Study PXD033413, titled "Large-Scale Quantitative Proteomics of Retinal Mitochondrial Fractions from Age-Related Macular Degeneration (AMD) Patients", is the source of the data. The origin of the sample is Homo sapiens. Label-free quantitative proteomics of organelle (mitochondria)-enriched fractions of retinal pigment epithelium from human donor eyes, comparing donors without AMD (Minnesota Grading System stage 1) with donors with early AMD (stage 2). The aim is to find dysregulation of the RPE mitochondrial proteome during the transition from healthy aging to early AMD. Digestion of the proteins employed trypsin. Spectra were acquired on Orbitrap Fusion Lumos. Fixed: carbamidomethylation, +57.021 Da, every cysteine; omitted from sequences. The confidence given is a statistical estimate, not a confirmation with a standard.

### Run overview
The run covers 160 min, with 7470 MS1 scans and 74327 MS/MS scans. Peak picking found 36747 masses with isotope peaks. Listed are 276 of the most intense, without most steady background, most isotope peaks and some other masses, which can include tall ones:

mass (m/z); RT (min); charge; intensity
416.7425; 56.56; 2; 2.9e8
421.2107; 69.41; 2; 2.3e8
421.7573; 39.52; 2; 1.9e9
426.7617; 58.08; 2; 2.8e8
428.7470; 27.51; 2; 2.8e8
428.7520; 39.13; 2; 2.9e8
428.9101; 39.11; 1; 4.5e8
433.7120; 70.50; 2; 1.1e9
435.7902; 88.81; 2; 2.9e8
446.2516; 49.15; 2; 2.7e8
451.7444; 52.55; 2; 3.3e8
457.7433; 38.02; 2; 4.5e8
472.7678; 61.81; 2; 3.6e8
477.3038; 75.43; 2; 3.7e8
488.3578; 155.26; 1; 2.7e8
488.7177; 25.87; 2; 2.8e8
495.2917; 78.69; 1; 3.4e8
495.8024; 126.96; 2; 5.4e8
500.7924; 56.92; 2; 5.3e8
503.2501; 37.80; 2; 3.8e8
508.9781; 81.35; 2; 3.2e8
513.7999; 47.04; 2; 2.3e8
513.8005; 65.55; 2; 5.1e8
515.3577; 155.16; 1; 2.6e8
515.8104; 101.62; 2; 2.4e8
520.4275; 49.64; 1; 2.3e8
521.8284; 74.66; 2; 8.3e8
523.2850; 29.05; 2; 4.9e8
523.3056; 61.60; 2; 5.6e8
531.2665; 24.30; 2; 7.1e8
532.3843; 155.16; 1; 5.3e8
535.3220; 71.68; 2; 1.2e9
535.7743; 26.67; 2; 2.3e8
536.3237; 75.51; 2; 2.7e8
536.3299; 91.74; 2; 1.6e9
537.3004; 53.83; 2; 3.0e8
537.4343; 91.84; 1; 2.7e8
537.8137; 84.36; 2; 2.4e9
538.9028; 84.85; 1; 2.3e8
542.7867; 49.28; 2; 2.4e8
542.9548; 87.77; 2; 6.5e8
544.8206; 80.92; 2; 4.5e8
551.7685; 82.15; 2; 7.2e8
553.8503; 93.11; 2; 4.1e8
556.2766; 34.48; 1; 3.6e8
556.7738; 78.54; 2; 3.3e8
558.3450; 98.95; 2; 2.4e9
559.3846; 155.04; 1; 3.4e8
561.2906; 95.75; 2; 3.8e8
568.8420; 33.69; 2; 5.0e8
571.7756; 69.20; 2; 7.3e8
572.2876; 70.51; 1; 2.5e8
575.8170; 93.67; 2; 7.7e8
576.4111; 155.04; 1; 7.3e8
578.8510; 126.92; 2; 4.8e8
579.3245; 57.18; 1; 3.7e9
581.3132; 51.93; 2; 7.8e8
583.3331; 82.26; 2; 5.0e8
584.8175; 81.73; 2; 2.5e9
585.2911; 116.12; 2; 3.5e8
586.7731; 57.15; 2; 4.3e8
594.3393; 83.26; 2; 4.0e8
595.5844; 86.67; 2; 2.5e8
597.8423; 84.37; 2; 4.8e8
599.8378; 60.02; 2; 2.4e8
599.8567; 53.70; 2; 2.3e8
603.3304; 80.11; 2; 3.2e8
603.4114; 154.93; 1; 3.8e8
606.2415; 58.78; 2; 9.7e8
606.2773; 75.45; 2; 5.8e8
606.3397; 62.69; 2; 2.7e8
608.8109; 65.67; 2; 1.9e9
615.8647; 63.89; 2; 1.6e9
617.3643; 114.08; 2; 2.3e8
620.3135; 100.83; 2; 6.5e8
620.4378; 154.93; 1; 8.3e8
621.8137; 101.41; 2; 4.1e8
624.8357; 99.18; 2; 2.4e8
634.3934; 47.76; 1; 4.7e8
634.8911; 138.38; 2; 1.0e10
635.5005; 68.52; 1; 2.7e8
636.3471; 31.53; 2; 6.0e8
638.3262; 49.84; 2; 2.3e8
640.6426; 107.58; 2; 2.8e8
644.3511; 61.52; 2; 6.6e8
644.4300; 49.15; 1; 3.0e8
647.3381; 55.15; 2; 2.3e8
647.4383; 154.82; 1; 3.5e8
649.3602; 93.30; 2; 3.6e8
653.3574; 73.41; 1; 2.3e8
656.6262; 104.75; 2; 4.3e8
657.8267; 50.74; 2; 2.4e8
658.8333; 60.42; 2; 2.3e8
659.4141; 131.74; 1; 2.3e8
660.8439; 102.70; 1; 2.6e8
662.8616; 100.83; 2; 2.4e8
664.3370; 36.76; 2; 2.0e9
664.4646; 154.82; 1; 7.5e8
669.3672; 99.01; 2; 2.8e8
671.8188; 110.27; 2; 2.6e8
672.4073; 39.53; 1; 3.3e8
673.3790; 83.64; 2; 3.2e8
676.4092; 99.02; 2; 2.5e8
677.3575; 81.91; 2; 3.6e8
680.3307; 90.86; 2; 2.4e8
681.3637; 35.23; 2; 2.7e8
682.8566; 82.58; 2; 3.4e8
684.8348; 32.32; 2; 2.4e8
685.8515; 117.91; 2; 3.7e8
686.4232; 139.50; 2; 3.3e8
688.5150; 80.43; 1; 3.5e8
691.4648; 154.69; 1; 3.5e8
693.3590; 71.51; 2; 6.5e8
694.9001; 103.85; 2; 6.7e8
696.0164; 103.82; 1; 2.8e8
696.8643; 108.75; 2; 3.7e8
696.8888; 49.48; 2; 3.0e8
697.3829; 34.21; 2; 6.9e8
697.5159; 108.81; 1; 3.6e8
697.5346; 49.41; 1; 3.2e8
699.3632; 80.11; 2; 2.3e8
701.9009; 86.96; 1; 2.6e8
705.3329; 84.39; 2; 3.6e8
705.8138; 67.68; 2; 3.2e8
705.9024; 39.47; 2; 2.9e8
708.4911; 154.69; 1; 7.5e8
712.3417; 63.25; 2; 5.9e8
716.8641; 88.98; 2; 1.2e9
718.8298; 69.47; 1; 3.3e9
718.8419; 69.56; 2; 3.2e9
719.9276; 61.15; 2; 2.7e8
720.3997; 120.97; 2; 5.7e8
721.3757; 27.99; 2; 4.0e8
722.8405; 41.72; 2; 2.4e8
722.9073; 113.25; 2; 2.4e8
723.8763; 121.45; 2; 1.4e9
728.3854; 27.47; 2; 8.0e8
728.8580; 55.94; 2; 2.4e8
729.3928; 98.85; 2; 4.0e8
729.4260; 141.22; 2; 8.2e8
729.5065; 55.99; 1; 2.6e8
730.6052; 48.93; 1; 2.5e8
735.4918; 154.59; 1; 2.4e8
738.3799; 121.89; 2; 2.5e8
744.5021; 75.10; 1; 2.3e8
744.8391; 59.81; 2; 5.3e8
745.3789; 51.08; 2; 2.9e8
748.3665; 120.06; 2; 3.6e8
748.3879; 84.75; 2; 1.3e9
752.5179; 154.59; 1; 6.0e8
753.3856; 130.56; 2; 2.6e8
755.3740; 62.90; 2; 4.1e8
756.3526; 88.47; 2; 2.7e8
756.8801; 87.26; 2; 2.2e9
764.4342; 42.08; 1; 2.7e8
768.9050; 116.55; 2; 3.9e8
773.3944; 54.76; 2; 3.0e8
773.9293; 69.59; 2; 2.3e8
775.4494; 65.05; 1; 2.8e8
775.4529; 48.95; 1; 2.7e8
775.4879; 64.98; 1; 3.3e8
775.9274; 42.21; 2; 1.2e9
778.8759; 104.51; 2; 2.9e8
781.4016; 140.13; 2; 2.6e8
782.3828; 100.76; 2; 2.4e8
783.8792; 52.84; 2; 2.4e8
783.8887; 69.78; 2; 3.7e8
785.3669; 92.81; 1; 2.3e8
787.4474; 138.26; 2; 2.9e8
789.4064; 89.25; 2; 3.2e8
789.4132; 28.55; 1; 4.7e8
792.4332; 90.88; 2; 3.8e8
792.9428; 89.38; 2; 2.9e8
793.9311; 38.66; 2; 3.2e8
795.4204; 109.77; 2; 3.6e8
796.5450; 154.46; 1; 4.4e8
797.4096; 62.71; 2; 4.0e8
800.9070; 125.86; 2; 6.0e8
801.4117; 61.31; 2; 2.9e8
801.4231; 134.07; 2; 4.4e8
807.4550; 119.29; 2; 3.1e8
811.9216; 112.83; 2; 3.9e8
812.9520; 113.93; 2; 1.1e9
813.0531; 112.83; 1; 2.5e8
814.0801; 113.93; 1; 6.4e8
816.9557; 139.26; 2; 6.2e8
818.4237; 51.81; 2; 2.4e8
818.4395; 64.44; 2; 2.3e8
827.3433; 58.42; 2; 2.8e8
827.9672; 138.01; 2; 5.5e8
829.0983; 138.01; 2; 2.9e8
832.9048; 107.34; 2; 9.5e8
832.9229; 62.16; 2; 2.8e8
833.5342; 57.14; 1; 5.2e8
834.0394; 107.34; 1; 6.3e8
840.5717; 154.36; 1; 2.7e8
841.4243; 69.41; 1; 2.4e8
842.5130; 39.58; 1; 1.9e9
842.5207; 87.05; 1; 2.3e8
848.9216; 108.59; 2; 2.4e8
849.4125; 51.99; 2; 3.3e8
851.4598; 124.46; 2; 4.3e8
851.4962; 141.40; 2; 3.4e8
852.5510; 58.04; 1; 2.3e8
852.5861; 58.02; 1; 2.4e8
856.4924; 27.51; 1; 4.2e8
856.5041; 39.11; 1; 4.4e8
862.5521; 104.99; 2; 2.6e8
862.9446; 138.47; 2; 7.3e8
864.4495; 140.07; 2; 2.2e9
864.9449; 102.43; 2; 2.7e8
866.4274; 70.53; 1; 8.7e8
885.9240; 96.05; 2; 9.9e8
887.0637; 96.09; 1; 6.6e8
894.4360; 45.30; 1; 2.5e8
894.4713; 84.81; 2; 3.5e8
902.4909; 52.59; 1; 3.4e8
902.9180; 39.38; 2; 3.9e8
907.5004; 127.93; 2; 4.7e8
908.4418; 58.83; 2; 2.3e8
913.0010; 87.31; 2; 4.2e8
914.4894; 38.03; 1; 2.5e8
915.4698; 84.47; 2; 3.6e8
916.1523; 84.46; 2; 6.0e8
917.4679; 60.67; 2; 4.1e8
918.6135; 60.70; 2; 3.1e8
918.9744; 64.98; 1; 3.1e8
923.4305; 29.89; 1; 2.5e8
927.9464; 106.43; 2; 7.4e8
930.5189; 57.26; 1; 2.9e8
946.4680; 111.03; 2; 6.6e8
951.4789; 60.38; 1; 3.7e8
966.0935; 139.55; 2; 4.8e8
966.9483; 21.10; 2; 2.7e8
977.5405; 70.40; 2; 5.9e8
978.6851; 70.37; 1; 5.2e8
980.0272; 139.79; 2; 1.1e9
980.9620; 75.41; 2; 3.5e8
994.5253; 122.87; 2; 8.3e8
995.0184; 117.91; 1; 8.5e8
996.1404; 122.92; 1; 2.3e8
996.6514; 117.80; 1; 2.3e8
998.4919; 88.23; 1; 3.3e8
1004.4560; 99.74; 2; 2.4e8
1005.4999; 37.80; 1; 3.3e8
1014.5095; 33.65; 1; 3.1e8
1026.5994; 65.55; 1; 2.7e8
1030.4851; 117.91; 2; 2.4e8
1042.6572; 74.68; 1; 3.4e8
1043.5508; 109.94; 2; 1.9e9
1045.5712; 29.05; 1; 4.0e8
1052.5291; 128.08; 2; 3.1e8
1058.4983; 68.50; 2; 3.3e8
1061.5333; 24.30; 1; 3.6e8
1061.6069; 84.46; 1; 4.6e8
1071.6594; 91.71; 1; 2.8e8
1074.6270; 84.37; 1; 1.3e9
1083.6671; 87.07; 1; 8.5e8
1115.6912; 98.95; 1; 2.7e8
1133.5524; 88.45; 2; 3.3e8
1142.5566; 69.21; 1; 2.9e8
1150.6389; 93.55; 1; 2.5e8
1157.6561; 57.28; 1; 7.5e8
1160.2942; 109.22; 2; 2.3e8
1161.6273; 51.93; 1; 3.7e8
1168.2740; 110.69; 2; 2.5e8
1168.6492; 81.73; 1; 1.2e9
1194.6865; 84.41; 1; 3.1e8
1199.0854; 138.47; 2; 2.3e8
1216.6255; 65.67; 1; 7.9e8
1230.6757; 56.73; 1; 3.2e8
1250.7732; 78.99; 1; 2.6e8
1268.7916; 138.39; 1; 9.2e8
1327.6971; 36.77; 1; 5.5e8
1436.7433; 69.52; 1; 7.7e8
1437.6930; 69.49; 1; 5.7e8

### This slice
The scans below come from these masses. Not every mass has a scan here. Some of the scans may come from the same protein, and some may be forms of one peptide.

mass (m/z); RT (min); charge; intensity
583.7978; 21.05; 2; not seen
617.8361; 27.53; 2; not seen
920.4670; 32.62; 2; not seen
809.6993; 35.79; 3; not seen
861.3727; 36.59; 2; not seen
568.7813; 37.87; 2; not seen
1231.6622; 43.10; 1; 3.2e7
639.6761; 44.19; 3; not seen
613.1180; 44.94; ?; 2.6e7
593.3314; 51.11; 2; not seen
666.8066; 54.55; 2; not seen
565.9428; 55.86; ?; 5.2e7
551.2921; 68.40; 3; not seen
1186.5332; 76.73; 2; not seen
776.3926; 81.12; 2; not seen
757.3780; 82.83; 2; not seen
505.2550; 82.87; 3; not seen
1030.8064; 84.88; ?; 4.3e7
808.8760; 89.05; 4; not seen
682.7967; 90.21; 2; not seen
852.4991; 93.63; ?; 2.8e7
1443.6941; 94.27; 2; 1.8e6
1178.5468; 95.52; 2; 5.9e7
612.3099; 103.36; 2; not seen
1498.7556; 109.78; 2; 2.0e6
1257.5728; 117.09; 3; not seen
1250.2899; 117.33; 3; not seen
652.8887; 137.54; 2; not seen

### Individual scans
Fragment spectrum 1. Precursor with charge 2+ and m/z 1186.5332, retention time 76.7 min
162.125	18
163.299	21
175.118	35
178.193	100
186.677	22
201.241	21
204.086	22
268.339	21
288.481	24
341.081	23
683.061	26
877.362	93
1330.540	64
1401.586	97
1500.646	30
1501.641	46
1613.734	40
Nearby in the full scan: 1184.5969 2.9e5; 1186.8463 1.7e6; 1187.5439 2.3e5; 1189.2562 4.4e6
Leading candidate: LTESPCALVASQYGWSGNM(ox)ER
Conf.: strong, 90%
Other possibilities: none found
Source protein: Endoplasmin (HSP90B1, P14625)
What each peak is: 175.118 y1, 877.362 y7-H2O, 1330.540 y11, 1401.586 y12, 1500.646 y13, 1501.641 y13 isotope, 1613.734 y14

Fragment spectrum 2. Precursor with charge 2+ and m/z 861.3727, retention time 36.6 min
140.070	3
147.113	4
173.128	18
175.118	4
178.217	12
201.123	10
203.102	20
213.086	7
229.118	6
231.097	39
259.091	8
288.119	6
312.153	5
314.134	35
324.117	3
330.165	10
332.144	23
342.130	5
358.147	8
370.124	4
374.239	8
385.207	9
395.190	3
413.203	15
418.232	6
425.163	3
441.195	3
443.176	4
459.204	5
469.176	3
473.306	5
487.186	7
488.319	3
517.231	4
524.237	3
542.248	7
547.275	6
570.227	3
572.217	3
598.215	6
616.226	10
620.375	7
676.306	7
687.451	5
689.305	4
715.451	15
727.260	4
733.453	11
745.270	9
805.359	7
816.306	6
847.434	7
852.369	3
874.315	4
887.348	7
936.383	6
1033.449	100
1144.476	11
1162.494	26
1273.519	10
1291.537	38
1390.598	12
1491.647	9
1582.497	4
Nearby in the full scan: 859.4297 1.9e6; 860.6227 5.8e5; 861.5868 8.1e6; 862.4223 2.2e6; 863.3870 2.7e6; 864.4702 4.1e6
Leading candidate: TETVEEPMEEEEAAK
Conf.: very strong, 99%
Other possibilities: none found
Source protein: Endoplasmin (HSP90B1, P14625)
What each peak is: 147.113 y1, 201.123 y2-NH3, 203.102 a2, 213.086 b2-H2O, 229.118 int(VE), 231.097 b2, 259.091 int(EE), 312.153 int(ETV-H2O), 314.134 b3-H2O, 330.165 int(ETV), 332.144 b3, 413.203 b4-H2O, 418.232 y4, 487.186 int(EEPM), 517.231 y9++, 542.248 b5-H2O, 547.275 y5, 616.226 int(PMEEE), 676.306 y6, 689.305 b6, 745.270 int(PMEEEE), 805.359 y7, 852.369 p-H2O++, 936.383 y8, 1033.449 y9, 1144.476 y10-H2O, 1162.494 y10, 1273.519 y11-H2O, 1291.537 y11, 1390.598 y12, 1491.647 y13

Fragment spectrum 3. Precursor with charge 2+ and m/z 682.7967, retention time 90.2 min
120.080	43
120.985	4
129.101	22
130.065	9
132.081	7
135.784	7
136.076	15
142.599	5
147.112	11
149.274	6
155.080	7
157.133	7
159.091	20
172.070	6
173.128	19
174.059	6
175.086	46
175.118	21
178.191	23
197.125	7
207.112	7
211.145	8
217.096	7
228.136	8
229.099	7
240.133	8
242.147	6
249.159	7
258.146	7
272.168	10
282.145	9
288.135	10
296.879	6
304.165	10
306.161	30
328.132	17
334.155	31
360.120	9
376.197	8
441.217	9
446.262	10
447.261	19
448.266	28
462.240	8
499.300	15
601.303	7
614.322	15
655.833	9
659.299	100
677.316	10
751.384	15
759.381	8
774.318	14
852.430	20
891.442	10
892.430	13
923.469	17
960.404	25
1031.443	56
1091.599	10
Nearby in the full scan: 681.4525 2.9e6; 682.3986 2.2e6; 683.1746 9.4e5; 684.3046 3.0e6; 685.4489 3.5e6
Leading candidate: FWAWDPEEER
Conf.: very strong, 99%
Other possibilities: none found
Source protein: LIM and calponin homology domains-containing protein 1 (LIMCH1, Q9UPQ0)
What each peak is: 120.080 imm F, 159.091 imm W, 175.118 y1, 304.165 y2, 306.161 a2, 334.155 b2, 659.299 y5, 774.318 y6, 960.404 y7, 1031.443 y8

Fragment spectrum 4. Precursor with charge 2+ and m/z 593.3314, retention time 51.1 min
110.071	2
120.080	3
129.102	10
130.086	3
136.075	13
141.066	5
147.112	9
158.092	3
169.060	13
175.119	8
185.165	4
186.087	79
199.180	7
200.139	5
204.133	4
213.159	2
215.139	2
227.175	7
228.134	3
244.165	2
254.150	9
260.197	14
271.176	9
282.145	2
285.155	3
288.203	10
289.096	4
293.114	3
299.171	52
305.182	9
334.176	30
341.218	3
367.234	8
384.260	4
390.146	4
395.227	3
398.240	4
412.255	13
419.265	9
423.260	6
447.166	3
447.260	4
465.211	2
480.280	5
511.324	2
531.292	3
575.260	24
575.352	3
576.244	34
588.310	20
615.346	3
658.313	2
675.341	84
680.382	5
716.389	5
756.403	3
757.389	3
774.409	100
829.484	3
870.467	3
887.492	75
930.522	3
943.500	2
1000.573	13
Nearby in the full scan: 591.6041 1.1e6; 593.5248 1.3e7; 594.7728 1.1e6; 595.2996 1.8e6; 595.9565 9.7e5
Leading candidate: ANILVSGNEIR
Conf.: very strong, 99%
Other possibilities: none found
Source protein: Protein O-linked-mannose beta-1,4-N-acetylglucosaminyltransferase 2 (POMGNT2, Q8NAT1)
What each peak is: 158.092 a2, 169.060 b2-NH3, 175.119 y1, 185.165 int(LV-CO), 186.087 b2, 199.180 int(IL-CO), 200.139 int(NI-CO), 213.159 int(LV), 227.175 int(IL), 228.134 int(NI), 271.176 a3, 282.145 b3-NH3, 288.203 y2, 299.171 b3, 341.218 int(NIL), 384.260 a4, 395.227 b4-NH3, 412.255 b4, 511.324 b5, 531.292 y4, 588.310 y5, 658.313 y6-NH3, 675.341 y6, 756.403 y7-H2O, 757.389 y7-NH3, 774.409 y7, 870.467 y8-NH3, 887.492 y8, 1000.573 y9

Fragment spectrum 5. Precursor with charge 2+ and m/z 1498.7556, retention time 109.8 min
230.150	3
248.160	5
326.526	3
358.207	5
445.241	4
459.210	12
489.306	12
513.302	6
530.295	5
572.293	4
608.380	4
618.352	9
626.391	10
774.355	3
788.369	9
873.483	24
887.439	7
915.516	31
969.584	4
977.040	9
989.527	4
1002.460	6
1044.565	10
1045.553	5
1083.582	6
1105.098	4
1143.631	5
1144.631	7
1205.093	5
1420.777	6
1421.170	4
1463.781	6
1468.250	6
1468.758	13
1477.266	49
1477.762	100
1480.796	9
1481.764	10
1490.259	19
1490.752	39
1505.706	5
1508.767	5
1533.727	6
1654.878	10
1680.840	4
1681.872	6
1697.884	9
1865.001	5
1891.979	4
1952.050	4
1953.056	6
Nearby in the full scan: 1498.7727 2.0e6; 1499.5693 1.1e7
Leading candidate: ISEELTDVDSPLPHYR(cit)VEPSLEGALTK
Conf.: strong, 85%
Other possibilities: none found
Source protein: Ermin (ERMN, Q8TAM6)
What each peak is: 230.150 y2-H2O, 248.160 y2, 459.210 b4, 489.306 y5, 572.293 b5, 618.352 y6, 788.369 b7, 887.439 b8, 915.516 y9, 989.527 y18-NH3++, 1002.460 b9, 1044.565 y10, 1105.098 y20++, 1143.631 y11, 1144.631 y11 isotope, 1463.781 y13, 1490.259 p-NH3++, 1490.752 p-NH3++ isotope, 1533.727 b14, 1680.840 y15-NH3, 1697.884 y15

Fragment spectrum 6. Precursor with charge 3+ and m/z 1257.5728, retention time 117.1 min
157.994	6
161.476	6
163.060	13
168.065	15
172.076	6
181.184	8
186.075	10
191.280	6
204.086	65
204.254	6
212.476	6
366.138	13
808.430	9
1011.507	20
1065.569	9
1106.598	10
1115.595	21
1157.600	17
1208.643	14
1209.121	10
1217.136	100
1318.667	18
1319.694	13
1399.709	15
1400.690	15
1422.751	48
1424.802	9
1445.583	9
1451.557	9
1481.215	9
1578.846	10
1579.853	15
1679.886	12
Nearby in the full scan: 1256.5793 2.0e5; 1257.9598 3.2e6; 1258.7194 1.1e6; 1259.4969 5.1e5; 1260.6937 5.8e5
Leading candidate: no peptide assigned

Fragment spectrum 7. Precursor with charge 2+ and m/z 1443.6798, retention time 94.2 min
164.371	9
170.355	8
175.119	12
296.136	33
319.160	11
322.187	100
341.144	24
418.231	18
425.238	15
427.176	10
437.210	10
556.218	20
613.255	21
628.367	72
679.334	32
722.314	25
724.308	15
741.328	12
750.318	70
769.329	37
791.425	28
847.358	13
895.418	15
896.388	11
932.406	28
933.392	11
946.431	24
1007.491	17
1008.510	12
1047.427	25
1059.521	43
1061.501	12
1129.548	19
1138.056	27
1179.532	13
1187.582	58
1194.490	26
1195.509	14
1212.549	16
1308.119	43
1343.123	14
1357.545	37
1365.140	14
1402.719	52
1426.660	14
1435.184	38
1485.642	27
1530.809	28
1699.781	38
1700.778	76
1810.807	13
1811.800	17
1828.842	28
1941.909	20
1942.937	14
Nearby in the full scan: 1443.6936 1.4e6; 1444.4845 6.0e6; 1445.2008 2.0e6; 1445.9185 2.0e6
Leading candidate: SANPQDHPVIQPNYLSTETDIEDFR
Conf.: very strong, 99%
Other possibilities: none found
Source protein: Choline dehydrogenase, mitochondrial (CHDH, Q8NE62)
What each peak is: 175.119 y1, 322.187 y2, 341.144 int(PQD), 437.210 y3, 613.255 b6, 679.334 y5, 750.318 b7, 847.358 b8, 895.418 y7, 946.431 b9, 1059.521 b10, 1187.582 b11, 1195.509 y10-NH3, 1212.549 y10, 1435.184 p-NH3++, 1699.781 y14, 1700.778 y14 isotope, 1810.807 y15-NH3, 1811.800 y15-NH3 isotope
Probably mixed in: GTHMENVYDFYKPNLASEYPIVDGK (2+, m/z 1444.18): 296.136 b3, 319.160 y3, 418.231 y4, 427.176 b4, 556.218 b5, 628.367 y6, 769.329 b7, 791.425 y7, 1194.490 b10, 1357.545 b11, 1402.719 y13, 1485.642 b12, 1530.809 y14

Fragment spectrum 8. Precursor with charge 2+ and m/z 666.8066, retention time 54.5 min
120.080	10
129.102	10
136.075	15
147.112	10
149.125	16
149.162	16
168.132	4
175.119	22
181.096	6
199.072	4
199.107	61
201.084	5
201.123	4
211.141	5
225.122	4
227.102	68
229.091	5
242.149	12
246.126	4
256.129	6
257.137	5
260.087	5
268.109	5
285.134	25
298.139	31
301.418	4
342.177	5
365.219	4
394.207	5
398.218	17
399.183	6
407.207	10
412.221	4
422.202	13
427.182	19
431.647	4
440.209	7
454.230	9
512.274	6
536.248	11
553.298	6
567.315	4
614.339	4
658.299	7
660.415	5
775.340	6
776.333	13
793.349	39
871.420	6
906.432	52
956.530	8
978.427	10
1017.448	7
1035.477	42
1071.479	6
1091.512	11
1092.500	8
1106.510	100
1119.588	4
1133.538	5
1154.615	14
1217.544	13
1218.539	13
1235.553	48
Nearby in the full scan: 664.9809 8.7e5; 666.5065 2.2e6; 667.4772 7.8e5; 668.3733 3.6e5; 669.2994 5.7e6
Leading candidate: PEAELQEETMR
Conf.: very strong, 99%
Other possibilities: none found
Source protein: Enoyl-CoA hydratase domain-containing protein 3, mitochondrial (ECHDC3, Q96DC8)
What each peak is: 175.119 y1, 199.107 a2, 201.084 int(EA), 227.102 b2, 242.149 int(LQ), 298.139 b3, 407.207 y3, 427.182 b4, 536.248 y4, 658.299 p-NH3++, 775.340 y6-H2O, 793.349 y6, 906.432 y7, 1035.477 y8, 1106.510 y9, 1217.544 y10-H2O, 1218.539 y10-H2O isotope, 1235.553 y10

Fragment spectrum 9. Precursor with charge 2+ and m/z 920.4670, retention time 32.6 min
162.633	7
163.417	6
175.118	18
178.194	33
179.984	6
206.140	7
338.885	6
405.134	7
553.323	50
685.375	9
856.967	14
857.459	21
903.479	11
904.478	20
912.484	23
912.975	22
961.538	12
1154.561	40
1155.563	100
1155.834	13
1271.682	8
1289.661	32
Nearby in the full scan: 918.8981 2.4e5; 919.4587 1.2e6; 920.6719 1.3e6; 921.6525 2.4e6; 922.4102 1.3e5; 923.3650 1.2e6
Leading candidate: none found

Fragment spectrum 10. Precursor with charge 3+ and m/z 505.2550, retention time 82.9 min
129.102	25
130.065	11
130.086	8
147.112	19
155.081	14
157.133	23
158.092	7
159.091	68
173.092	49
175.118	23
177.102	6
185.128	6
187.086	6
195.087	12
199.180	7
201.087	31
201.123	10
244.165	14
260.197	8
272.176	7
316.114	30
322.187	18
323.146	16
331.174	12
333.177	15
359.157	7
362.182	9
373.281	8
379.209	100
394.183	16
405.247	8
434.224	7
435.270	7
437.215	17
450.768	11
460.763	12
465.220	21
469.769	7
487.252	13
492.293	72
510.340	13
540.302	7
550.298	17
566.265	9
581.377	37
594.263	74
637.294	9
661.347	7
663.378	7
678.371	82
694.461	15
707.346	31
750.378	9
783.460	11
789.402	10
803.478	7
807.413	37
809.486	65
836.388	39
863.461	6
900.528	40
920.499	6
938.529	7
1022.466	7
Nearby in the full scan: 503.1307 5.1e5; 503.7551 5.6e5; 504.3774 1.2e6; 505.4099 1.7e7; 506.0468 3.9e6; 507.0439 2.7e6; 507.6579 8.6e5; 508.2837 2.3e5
Leading candidate: GHQAAEIEWLGFR
Conf.: very strong, 99%
Other possibilities: none found
Source protein: Ermin (ERMN, Q8TAM6)
What each peak is: 158.092 y1-NH3, 159.091 imm W, 173.092 int(AE-CO), 175.118 y1, 195.087 b2, 201.087 int(AE), 322.187 y2, 323.146 b3, 331.174 y5-NH3++, 362.182 y3-NH3, 379.209 y3, 394.183 b4, 465.220 b5, 492.293 y4, 566.265 a6, 594.263 b6, 661.347 y5-NH3, 678.371 y5, 707.346 b7, 789.402 y6-H2O, 807.413 y6, 836.388 b8, 920.499 y7, 1022.466 b9

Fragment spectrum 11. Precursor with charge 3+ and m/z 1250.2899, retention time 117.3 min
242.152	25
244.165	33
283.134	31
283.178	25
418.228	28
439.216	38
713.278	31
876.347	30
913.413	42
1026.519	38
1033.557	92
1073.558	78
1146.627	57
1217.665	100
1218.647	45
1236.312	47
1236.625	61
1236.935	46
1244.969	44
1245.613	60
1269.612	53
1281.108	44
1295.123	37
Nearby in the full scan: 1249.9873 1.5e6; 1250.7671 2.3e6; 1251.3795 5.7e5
Leading candidate: FGSADNIAHLKDPLEDGPPEEAARALSGSATLVSSPK selected as M+1
Conf.: weak, 50%
Other possibilities: FGSADN(deam)IAHLKDPLEDGPPEEAARALSGSATLVSSPK, very weak, 10%
A deamidated peptide is hard to tell from a heavier isotope of the unmodified one.
Source protein: Transmembrane and coiled-coil domains protein 2 (TMCC2, O75069), if the peptide is right
What each peak is (best match): 244.165 y2, 418.228 y4, 913.413 b9, 1026.519 b10, 1033.557 y11, 1146.627 y12, 1217.665 y13, 1269.612 b12

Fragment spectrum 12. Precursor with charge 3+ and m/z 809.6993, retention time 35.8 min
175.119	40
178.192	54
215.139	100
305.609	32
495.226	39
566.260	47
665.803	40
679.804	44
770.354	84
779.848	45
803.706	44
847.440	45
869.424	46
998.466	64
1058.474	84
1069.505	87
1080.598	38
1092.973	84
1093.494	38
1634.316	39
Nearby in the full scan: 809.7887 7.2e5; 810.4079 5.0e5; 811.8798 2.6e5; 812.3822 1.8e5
Leading candidate: ELTEEQGRDYHAEVFQTCSK
Conf.: strong, 90%
Other possibilities: none found
Source protein: Enoyl-CoA hydratase domain-containing protein 3, mitochondrial (ECHDC3, Q96DC8)
What each peak is: 215.139 a2, 495.226 y4, 679.804 b11++, 770.354 y6, 779.848 b13++, 803.706 p-H2O+++, 869.424 y7, 998.466 y8, 1058.474 b9, 1069.505 y9

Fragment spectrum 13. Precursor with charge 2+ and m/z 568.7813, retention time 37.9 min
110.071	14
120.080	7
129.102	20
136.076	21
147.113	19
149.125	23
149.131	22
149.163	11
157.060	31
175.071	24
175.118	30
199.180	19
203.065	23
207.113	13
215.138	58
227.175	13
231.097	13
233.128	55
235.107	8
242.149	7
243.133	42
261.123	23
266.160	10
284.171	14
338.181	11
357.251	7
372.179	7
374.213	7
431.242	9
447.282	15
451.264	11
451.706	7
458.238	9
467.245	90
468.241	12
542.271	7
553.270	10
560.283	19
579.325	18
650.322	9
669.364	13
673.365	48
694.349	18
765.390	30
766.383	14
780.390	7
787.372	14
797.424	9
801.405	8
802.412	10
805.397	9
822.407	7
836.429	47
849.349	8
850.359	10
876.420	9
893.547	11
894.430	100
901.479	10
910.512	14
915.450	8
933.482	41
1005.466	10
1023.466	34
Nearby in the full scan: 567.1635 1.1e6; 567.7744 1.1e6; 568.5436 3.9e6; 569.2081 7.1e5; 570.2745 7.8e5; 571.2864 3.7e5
Leading candidate: LEEADQLYR
Conf.: very strong, 99%
Other possibilities: none found
Source protein: Protein O-mannosyl-transferase TMTC3 (TMTC3, Q6ZXV5)
What each peak is: 136.076 imm Y, 175.118 y1, 215.138 a2, 243.133 b2, 338.181 y2, 372.179 b3, 451.264 y3, 579.325 y4, 694.349 y5, 765.390 y6, 876.420 y7-H2O, 894.430 y7, 1005.466 y8-H2O, 1023.466 y8

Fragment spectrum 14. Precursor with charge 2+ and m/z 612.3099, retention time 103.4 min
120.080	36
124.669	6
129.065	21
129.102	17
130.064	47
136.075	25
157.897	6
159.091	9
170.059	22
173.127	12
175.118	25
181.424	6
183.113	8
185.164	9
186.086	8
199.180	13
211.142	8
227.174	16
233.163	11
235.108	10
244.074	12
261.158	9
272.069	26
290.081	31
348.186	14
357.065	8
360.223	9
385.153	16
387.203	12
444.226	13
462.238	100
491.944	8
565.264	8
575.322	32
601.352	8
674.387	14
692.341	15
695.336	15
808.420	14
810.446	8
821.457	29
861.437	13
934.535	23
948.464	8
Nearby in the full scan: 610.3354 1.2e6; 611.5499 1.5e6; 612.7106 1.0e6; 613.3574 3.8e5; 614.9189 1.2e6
Leading candidate: ECIFVIPSMK
Conf.: very strong, 99%
Other possibilities: none found
Source protein: Isoform 5 of Transient receptor potential cation channel subfamily M member 1 (TRPM1, Q7Z4N2-5)
What each peak is: 120.080 imm F, 129.102 y1-H2O, 211.142 int(IP), 233.163 int(IF-CO), 261.158 int(IF), 272.069 b2-H2O, 290.081 b2, 385.153 b3-H2O, 444.226 y4-H2O, 462.238 y4, 575.322 y5, 674.387 y6, 821.457 y7, 934.535 y8

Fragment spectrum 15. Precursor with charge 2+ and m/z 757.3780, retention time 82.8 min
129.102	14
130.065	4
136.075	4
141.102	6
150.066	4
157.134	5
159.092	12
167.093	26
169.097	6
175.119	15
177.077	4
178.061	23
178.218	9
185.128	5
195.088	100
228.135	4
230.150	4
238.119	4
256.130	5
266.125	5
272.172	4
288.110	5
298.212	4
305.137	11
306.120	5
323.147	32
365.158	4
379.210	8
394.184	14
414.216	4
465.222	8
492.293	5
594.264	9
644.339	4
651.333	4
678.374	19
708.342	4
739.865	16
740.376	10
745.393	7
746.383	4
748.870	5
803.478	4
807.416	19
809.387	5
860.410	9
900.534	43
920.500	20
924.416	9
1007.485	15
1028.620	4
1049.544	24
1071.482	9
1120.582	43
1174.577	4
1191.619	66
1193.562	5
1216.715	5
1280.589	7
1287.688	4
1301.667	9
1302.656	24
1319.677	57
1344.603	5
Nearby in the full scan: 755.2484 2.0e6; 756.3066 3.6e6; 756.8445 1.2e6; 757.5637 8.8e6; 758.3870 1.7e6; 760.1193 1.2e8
The same neutral mass as scan 10, in a different charge state and at about the same time. The peaks in common include scan 10's b5, b6, y1, y3, y4, y5, y6 and y7.
Leading candidate: GHQAAEIEWLGFR
Conf.: very strong, 99%
Other possibilities: none found
Source protein: Ermin (ERMN, Q8TAM6)
What each peak is: 159.092 imm W, 167.093 a2, 175.119 y1, 177.077 b2-H2O, 195.088 b2, 266.125 int(HQ), 305.137 b3-H2O, 306.120 b3-NH3, 323.147 b3, 379.210 y3, 394.184 b4, 465.222 b5, 492.293 y4, 594.264 b6, 651.333 y11-H2O++, 678.374 y5, 748.870 p-NH3++, 807.416 y6, 920.500 y7, 1049.544 y8, 1120.582 y9, 1174.577 b11-H2O, 1191.619 y10, 1301.667 y11-H2O, 1302.656 y11-NH3, 1319.677 y11

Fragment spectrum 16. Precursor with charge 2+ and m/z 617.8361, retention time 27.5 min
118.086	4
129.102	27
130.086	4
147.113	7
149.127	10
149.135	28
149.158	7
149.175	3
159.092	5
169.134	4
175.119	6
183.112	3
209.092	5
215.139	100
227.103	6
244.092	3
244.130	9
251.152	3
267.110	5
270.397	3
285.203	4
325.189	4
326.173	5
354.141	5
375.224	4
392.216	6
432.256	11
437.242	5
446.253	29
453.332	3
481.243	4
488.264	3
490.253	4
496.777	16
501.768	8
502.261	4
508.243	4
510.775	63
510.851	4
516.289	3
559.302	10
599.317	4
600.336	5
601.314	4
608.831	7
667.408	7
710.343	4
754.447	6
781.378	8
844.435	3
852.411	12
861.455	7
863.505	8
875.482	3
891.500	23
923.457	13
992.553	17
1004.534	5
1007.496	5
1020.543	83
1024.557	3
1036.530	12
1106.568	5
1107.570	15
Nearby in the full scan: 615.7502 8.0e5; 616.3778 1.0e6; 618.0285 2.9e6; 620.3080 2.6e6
Leading candidate: RKPVWSHEPV
Conf.: very strong, 99%
Other possibilities: none found
Source protein: Enoyl-CoA hydratase domain-containing protein 3, mitochondrial (ECHDC3, Q96DC8)
What each peak is: 118.086 y1, 159.092 imm W, 209.092 int(EP-H2O), 215.139 y2, 227.103 int(EP), 267.110 int(HE), 285.203 b2, 326.173 y3-H2O, 354.141 int(SHE), 437.242 b7-H2O++, 446.253 b7++, 481.243 y4, 501.768 b8-H2O++, 502.261 b8-NH3++, 510.775 b8++, 559.302 b9++, 608.831 p-H2O++, 667.408 b5, 754.447 b6, 863.505 a7, 891.500 b7, 992.553 a8, 1020.543 b8
Probably mixed in: KALAAAGYDVEK (2+, m/z 618.33): 147.113 y1, 375.224 y3, 490.253 y4, 710.343 y6, 781.378 y7, 852.411 y8, 861.455 b9, 923.457 y9, 1036.530 y10, 1107.570 y11

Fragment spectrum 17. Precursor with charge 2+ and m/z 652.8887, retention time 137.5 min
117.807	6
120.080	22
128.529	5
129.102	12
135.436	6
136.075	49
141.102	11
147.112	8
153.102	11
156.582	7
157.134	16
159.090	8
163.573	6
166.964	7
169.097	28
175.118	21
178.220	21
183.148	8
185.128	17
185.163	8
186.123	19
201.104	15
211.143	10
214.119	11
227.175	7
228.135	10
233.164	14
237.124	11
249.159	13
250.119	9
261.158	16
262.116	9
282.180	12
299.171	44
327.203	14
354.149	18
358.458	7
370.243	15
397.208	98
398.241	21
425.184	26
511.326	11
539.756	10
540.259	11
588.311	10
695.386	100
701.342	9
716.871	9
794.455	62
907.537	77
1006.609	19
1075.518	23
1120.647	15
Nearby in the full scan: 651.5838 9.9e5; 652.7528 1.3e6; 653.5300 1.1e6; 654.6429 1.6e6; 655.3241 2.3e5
Leading candidate: ALNVLVPIFYR
Conf.: very strong, 99%
Other possibilities: none found
Source protein: ATP-binding cassette sub-family B member 6 (ABCB6, Q9NP58)
What each peak is: 120.080 imm F, 136.075 imm Y, 157.134 a2, 175.118 y1, 183.148 int(PI-CO), 185.128 b2, 186.123 int(NV-CO), 211.143 int(PI), 214.119 int(NV), 228.135 int(LN), 233.164 int(IF-CO), 261.158 int(IF), 299.171 b3, 327.203 int(LNV), 370.243 a4, 398.241 b4, 511.326 b5, 695.386 y5, 794.455 y6, 907.537 y7, 1006.609 y8, 1120.647 y9

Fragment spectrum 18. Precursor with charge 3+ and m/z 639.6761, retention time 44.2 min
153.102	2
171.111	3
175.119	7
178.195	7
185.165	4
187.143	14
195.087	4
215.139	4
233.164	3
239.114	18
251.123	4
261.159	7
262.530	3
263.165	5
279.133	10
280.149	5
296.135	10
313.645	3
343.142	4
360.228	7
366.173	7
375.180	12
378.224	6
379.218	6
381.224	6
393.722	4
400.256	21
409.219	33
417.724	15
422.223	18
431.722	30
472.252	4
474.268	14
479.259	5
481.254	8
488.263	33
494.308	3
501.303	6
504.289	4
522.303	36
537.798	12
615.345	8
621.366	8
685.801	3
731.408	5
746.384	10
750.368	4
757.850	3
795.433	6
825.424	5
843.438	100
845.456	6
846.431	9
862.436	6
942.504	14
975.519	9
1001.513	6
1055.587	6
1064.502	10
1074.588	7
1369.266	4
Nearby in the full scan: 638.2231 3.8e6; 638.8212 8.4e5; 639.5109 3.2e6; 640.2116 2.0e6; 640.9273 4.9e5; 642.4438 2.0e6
Leading candidate: HKQHSMILVPMNTPGVK
Conf.: very strong, 99%
Other possibilities: none found
Source protein: Acyl-CoA dehydrogenase family member 11 (ACAD11, Q709F0)
What each peak is: 343.142 int(PMN), 366.173 b6-H2O++, 375.180 b6++, 400.256 y4, 422.223 y8++, 431.722 b7++, 479.259 b8-H2O++, 481.254 int(KQHS), 488.263 b8++, 501.303 y5, 537.798 b9++, 615.345 y6, 746.384 y7, 825.424 y8-H2O, 843.438 y8, 862.436 b7, 942.504 y9, 975.519 b8, 1055.587 y10, 1074.588 b9

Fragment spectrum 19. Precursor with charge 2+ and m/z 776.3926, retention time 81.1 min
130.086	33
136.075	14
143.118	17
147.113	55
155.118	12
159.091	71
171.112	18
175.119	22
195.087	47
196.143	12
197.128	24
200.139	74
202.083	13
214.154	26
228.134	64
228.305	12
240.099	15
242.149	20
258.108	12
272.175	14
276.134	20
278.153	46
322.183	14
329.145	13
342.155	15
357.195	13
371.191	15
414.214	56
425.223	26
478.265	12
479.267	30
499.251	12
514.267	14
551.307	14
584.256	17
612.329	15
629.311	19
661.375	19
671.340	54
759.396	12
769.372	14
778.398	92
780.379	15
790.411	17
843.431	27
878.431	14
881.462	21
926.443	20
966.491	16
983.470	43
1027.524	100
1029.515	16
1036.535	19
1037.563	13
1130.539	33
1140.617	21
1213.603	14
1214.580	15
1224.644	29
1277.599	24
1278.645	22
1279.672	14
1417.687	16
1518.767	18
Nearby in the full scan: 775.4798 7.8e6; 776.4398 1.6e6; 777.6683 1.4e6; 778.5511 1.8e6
Leading candidate: none found

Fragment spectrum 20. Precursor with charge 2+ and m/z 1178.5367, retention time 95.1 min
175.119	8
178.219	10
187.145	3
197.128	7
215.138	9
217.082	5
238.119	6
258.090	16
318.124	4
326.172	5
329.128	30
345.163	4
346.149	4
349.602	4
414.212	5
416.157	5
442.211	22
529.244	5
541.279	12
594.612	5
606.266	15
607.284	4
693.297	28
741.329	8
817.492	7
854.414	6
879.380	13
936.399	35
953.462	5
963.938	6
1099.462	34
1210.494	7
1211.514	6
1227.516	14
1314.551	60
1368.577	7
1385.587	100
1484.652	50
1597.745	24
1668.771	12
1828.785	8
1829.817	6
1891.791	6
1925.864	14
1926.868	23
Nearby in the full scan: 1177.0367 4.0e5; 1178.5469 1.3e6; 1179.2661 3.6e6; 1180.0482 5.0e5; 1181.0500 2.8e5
Compared with scan 1, this peptide measures about 15.99 Da lighter. Recurring here: scan 1's y1. Moved by the same mass: scan 1's y11 to 1314.551, y12 to 1385.587, y13 to 1484.652, y14 to 1597.745.
Leading candidate: LTESPCALVASQYGWSGNMER
Conf.: very strong, 99%
Other possibilities: none found
Source protein: Endoplasmin (HSP90B1, P14625)
What each peak is: 175.119 y1, 187.145 a2, 197.128 b2-H2O, 215.138 b2, 217.082 int(ES), 258.090 int(PC), 326.172 b3-H2O, 329.128 int(PCA), 416.157 int(SPCA), 442.211 int(PCAL), 541.279 int(PCALV), 606.266 y5, 693.297 y6, 741.329 b7-H2O, 854.414 b8-H2O, 879.380 y7, 936.399 y8, 1099.462 y9, 1210.494 y10-NH3, 1227.516 y10, 1314.551 y11, 1385.587 y12, 1484.652 y13, 1597.745 y14, 1668.771 y15, 1925.864 y17, 1926.868 y17 isotope

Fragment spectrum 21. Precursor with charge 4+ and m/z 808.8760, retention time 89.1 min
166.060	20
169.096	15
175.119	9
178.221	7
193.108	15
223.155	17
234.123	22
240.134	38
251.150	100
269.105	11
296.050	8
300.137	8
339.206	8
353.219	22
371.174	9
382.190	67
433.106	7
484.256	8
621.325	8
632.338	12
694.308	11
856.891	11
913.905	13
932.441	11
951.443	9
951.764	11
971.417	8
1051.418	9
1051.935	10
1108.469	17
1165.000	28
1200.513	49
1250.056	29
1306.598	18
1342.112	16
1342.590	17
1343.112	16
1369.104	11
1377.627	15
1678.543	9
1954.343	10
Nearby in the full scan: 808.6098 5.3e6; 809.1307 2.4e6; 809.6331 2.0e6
Leading candidate: IHMPAALVANLCDDRYNWCYHTEVQR
Conf.: very strong, 99%
Other possibilities: none found
Source protein: Choline dehydrogenase, mitochondrial (CHDH, Q8NE62)
What each peak is: 169.096 int(PA), 175.119 y1, 223.155 a2, 240.134 int(PAA), 251.150 b2, 269.105 int(HM), 300.137 int(MPA), 353.219 int(PAAL), 371.174 int(MPAA), 382.190 b3, 621.325 b6, 632.338 y5, 913.905 y13++, 971.417 y14++, 1165.000 y17++, 1200.513 y18++, 1250.056 y19++, 1306.598 y20++, 1342.112 y21++, 1342.590 b22-H2O++, 1369.104 y22-NH3++, 1377.627 y22++

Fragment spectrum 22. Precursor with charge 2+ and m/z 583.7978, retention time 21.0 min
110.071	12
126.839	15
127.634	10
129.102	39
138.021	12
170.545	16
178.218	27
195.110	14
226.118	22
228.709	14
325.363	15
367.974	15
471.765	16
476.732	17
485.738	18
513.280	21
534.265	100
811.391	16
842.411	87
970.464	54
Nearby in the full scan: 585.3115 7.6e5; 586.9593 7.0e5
Leading candidate: VPQGGSQPGPSR
Conf.: strong, 90%
Other possibilities: none found
Source protein: KICSTOR complex protein SZT2 (SZT2, Q5T011)
What each peak is: 226.118 int(PQ), 476.732 y10-H2O++, 485.738 y10++, 513.280 y5, 534.265 y11++, 842.411 y9, 970.464 y10

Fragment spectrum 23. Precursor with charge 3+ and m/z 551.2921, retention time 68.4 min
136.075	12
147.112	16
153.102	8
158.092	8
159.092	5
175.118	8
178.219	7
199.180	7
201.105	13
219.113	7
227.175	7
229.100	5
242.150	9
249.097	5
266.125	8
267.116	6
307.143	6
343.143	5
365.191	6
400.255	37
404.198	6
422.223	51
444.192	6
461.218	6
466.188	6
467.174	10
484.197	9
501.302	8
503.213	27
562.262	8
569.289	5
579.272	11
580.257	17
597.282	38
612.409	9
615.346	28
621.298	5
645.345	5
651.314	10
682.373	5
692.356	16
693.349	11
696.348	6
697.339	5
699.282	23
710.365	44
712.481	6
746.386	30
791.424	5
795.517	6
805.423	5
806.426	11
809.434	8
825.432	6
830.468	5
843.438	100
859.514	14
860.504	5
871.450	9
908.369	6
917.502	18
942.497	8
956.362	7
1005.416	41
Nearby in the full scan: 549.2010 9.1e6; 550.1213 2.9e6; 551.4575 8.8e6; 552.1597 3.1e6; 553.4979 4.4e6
Compared with scan 18, this peptide measures about 265.15 Da lighter. Recurring here: that scan's y4, y5, y6, y7, y8 and y8++. Shifted by that mass: scan 18's b7 to 597.282 (b5 here), b8 to 710.365 (b6 here), b9 to 809.434 (b7 here).
Leading candidate: QHSMILVPMNTPGVK
Conf.: very strong, 99%
Other possibilities: none found
Source protein: Acyl-CoA dehydrogenase family member 11 (ACAD11, Q709F0)
What each peak is: 147.112 y1, 199.180 int(IL-CO), 201.105 int(PM-CO), 227.175 int(IL), 229.100 int(PM), 242.150 y5-H2O++, 249.097 b2-NH3, 266.125 b2, 343.143 int(PMN), 400.255 y4, 422.223 y8++, 444.192 int(PMNT), 466.188 b4-H2O, 467.174 b4-NH3, 484.197 b4, 501.302 y5, 569.289 a5, 579.272 b5-H2O, 580.257 b5-NH3, 597.282 b5, 615.346 y6, 682.373 a6, 692.356 b6-H2O, 710.365 b6, 746.386 y7, 791.424 b7-H2O, 809.434 b7, 825.432 y8-H2O, 843.438 y8

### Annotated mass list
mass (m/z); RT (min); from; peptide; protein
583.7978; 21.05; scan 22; VPQGGSQPGPSR; SZT2
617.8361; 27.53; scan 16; RKPVWSHEPV; ECHDC3
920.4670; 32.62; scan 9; no label; -
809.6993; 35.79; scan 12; ELTEEQGRDYHAEVFQTCSK; ECHDC3
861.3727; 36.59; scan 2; TETVEEPMEEEEAAK; HSP90B1
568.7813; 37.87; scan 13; LEEADQLYR; TMTC3
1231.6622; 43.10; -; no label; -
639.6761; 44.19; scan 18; HKQHSMILVPMNTPGVK; ACAD11
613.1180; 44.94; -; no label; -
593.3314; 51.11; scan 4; ANILVSGNEIR; POMGNT2
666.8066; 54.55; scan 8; PEAELQEETMR; ECHDC3
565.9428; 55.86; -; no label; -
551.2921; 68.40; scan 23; QHSMILVPMNTPGVK; ACAD11
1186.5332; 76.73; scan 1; LTESPCALVASQYGWSGNM(ox)ER; HSP90B1
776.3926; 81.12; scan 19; no label; -
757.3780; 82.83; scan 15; GHQAAEIEWLGFR; ERMN
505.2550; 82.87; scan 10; GHQAAEIEWLGFR; ERMN
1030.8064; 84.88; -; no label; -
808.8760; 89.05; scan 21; IHMPAALVANLCDDRYNWCYHTEVQR; CHDH
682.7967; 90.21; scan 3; FWAWDPEEER; LIMCH1
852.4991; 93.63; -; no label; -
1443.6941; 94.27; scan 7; SANPQDHPVIQPNYLSTETDIEDFR; CHDH
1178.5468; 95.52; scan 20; LTESPCALVASQYGWSGNMER; HSP90B1
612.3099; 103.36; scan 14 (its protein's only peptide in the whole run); ECIFVIPSMK; TRPM1 (rests on one peptide)
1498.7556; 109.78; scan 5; ISEELTDVDSPLPHYR(cit)VEPSLEGALTK; ERMN
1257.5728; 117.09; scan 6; no label; -
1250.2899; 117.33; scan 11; FGSADNIAHLKDPLEDGPPEEAARALSGSATLVSSPK selected as M+1 (uncertain); TMCC2, if the peptide is right
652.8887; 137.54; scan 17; ALNVLVPIFYR; ABCB6

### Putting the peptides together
- Scans 1, 2 and 20: 2 peptides of Endoplasmin (HSP90B1, P14625). These scans cover residues 286-300 and 640-660 of its 803 residues.
- Scans 5, 10 and 15: 2 peptides of Ermin (ERMN, Q8TAM6). These scans cover residues 29-55 and 151-163 of its 284 residues.
- Scans 7 and 21: 2 peptides of Choline dehydrogenase, mitochondrial (CHDH, Q8NE62). These scans cover residues 88-113 and 439-463 of its 594 residues.
- Scans 8, 12 and 16: 3 peptides of Enoyl-CoA hydratase domain-containing protein 3, mitochondrial (ECHDC3, Q96DC8). These scans cover residues 111-130, 225-235 and 294-303 of its 303 residues.
- Scans 18 and 23: 2 peptides of Acyl-CoA dehydrogenase family member 11 (ACAD11, Q709F0). These scans cover residues 564-580 of its 780 residues.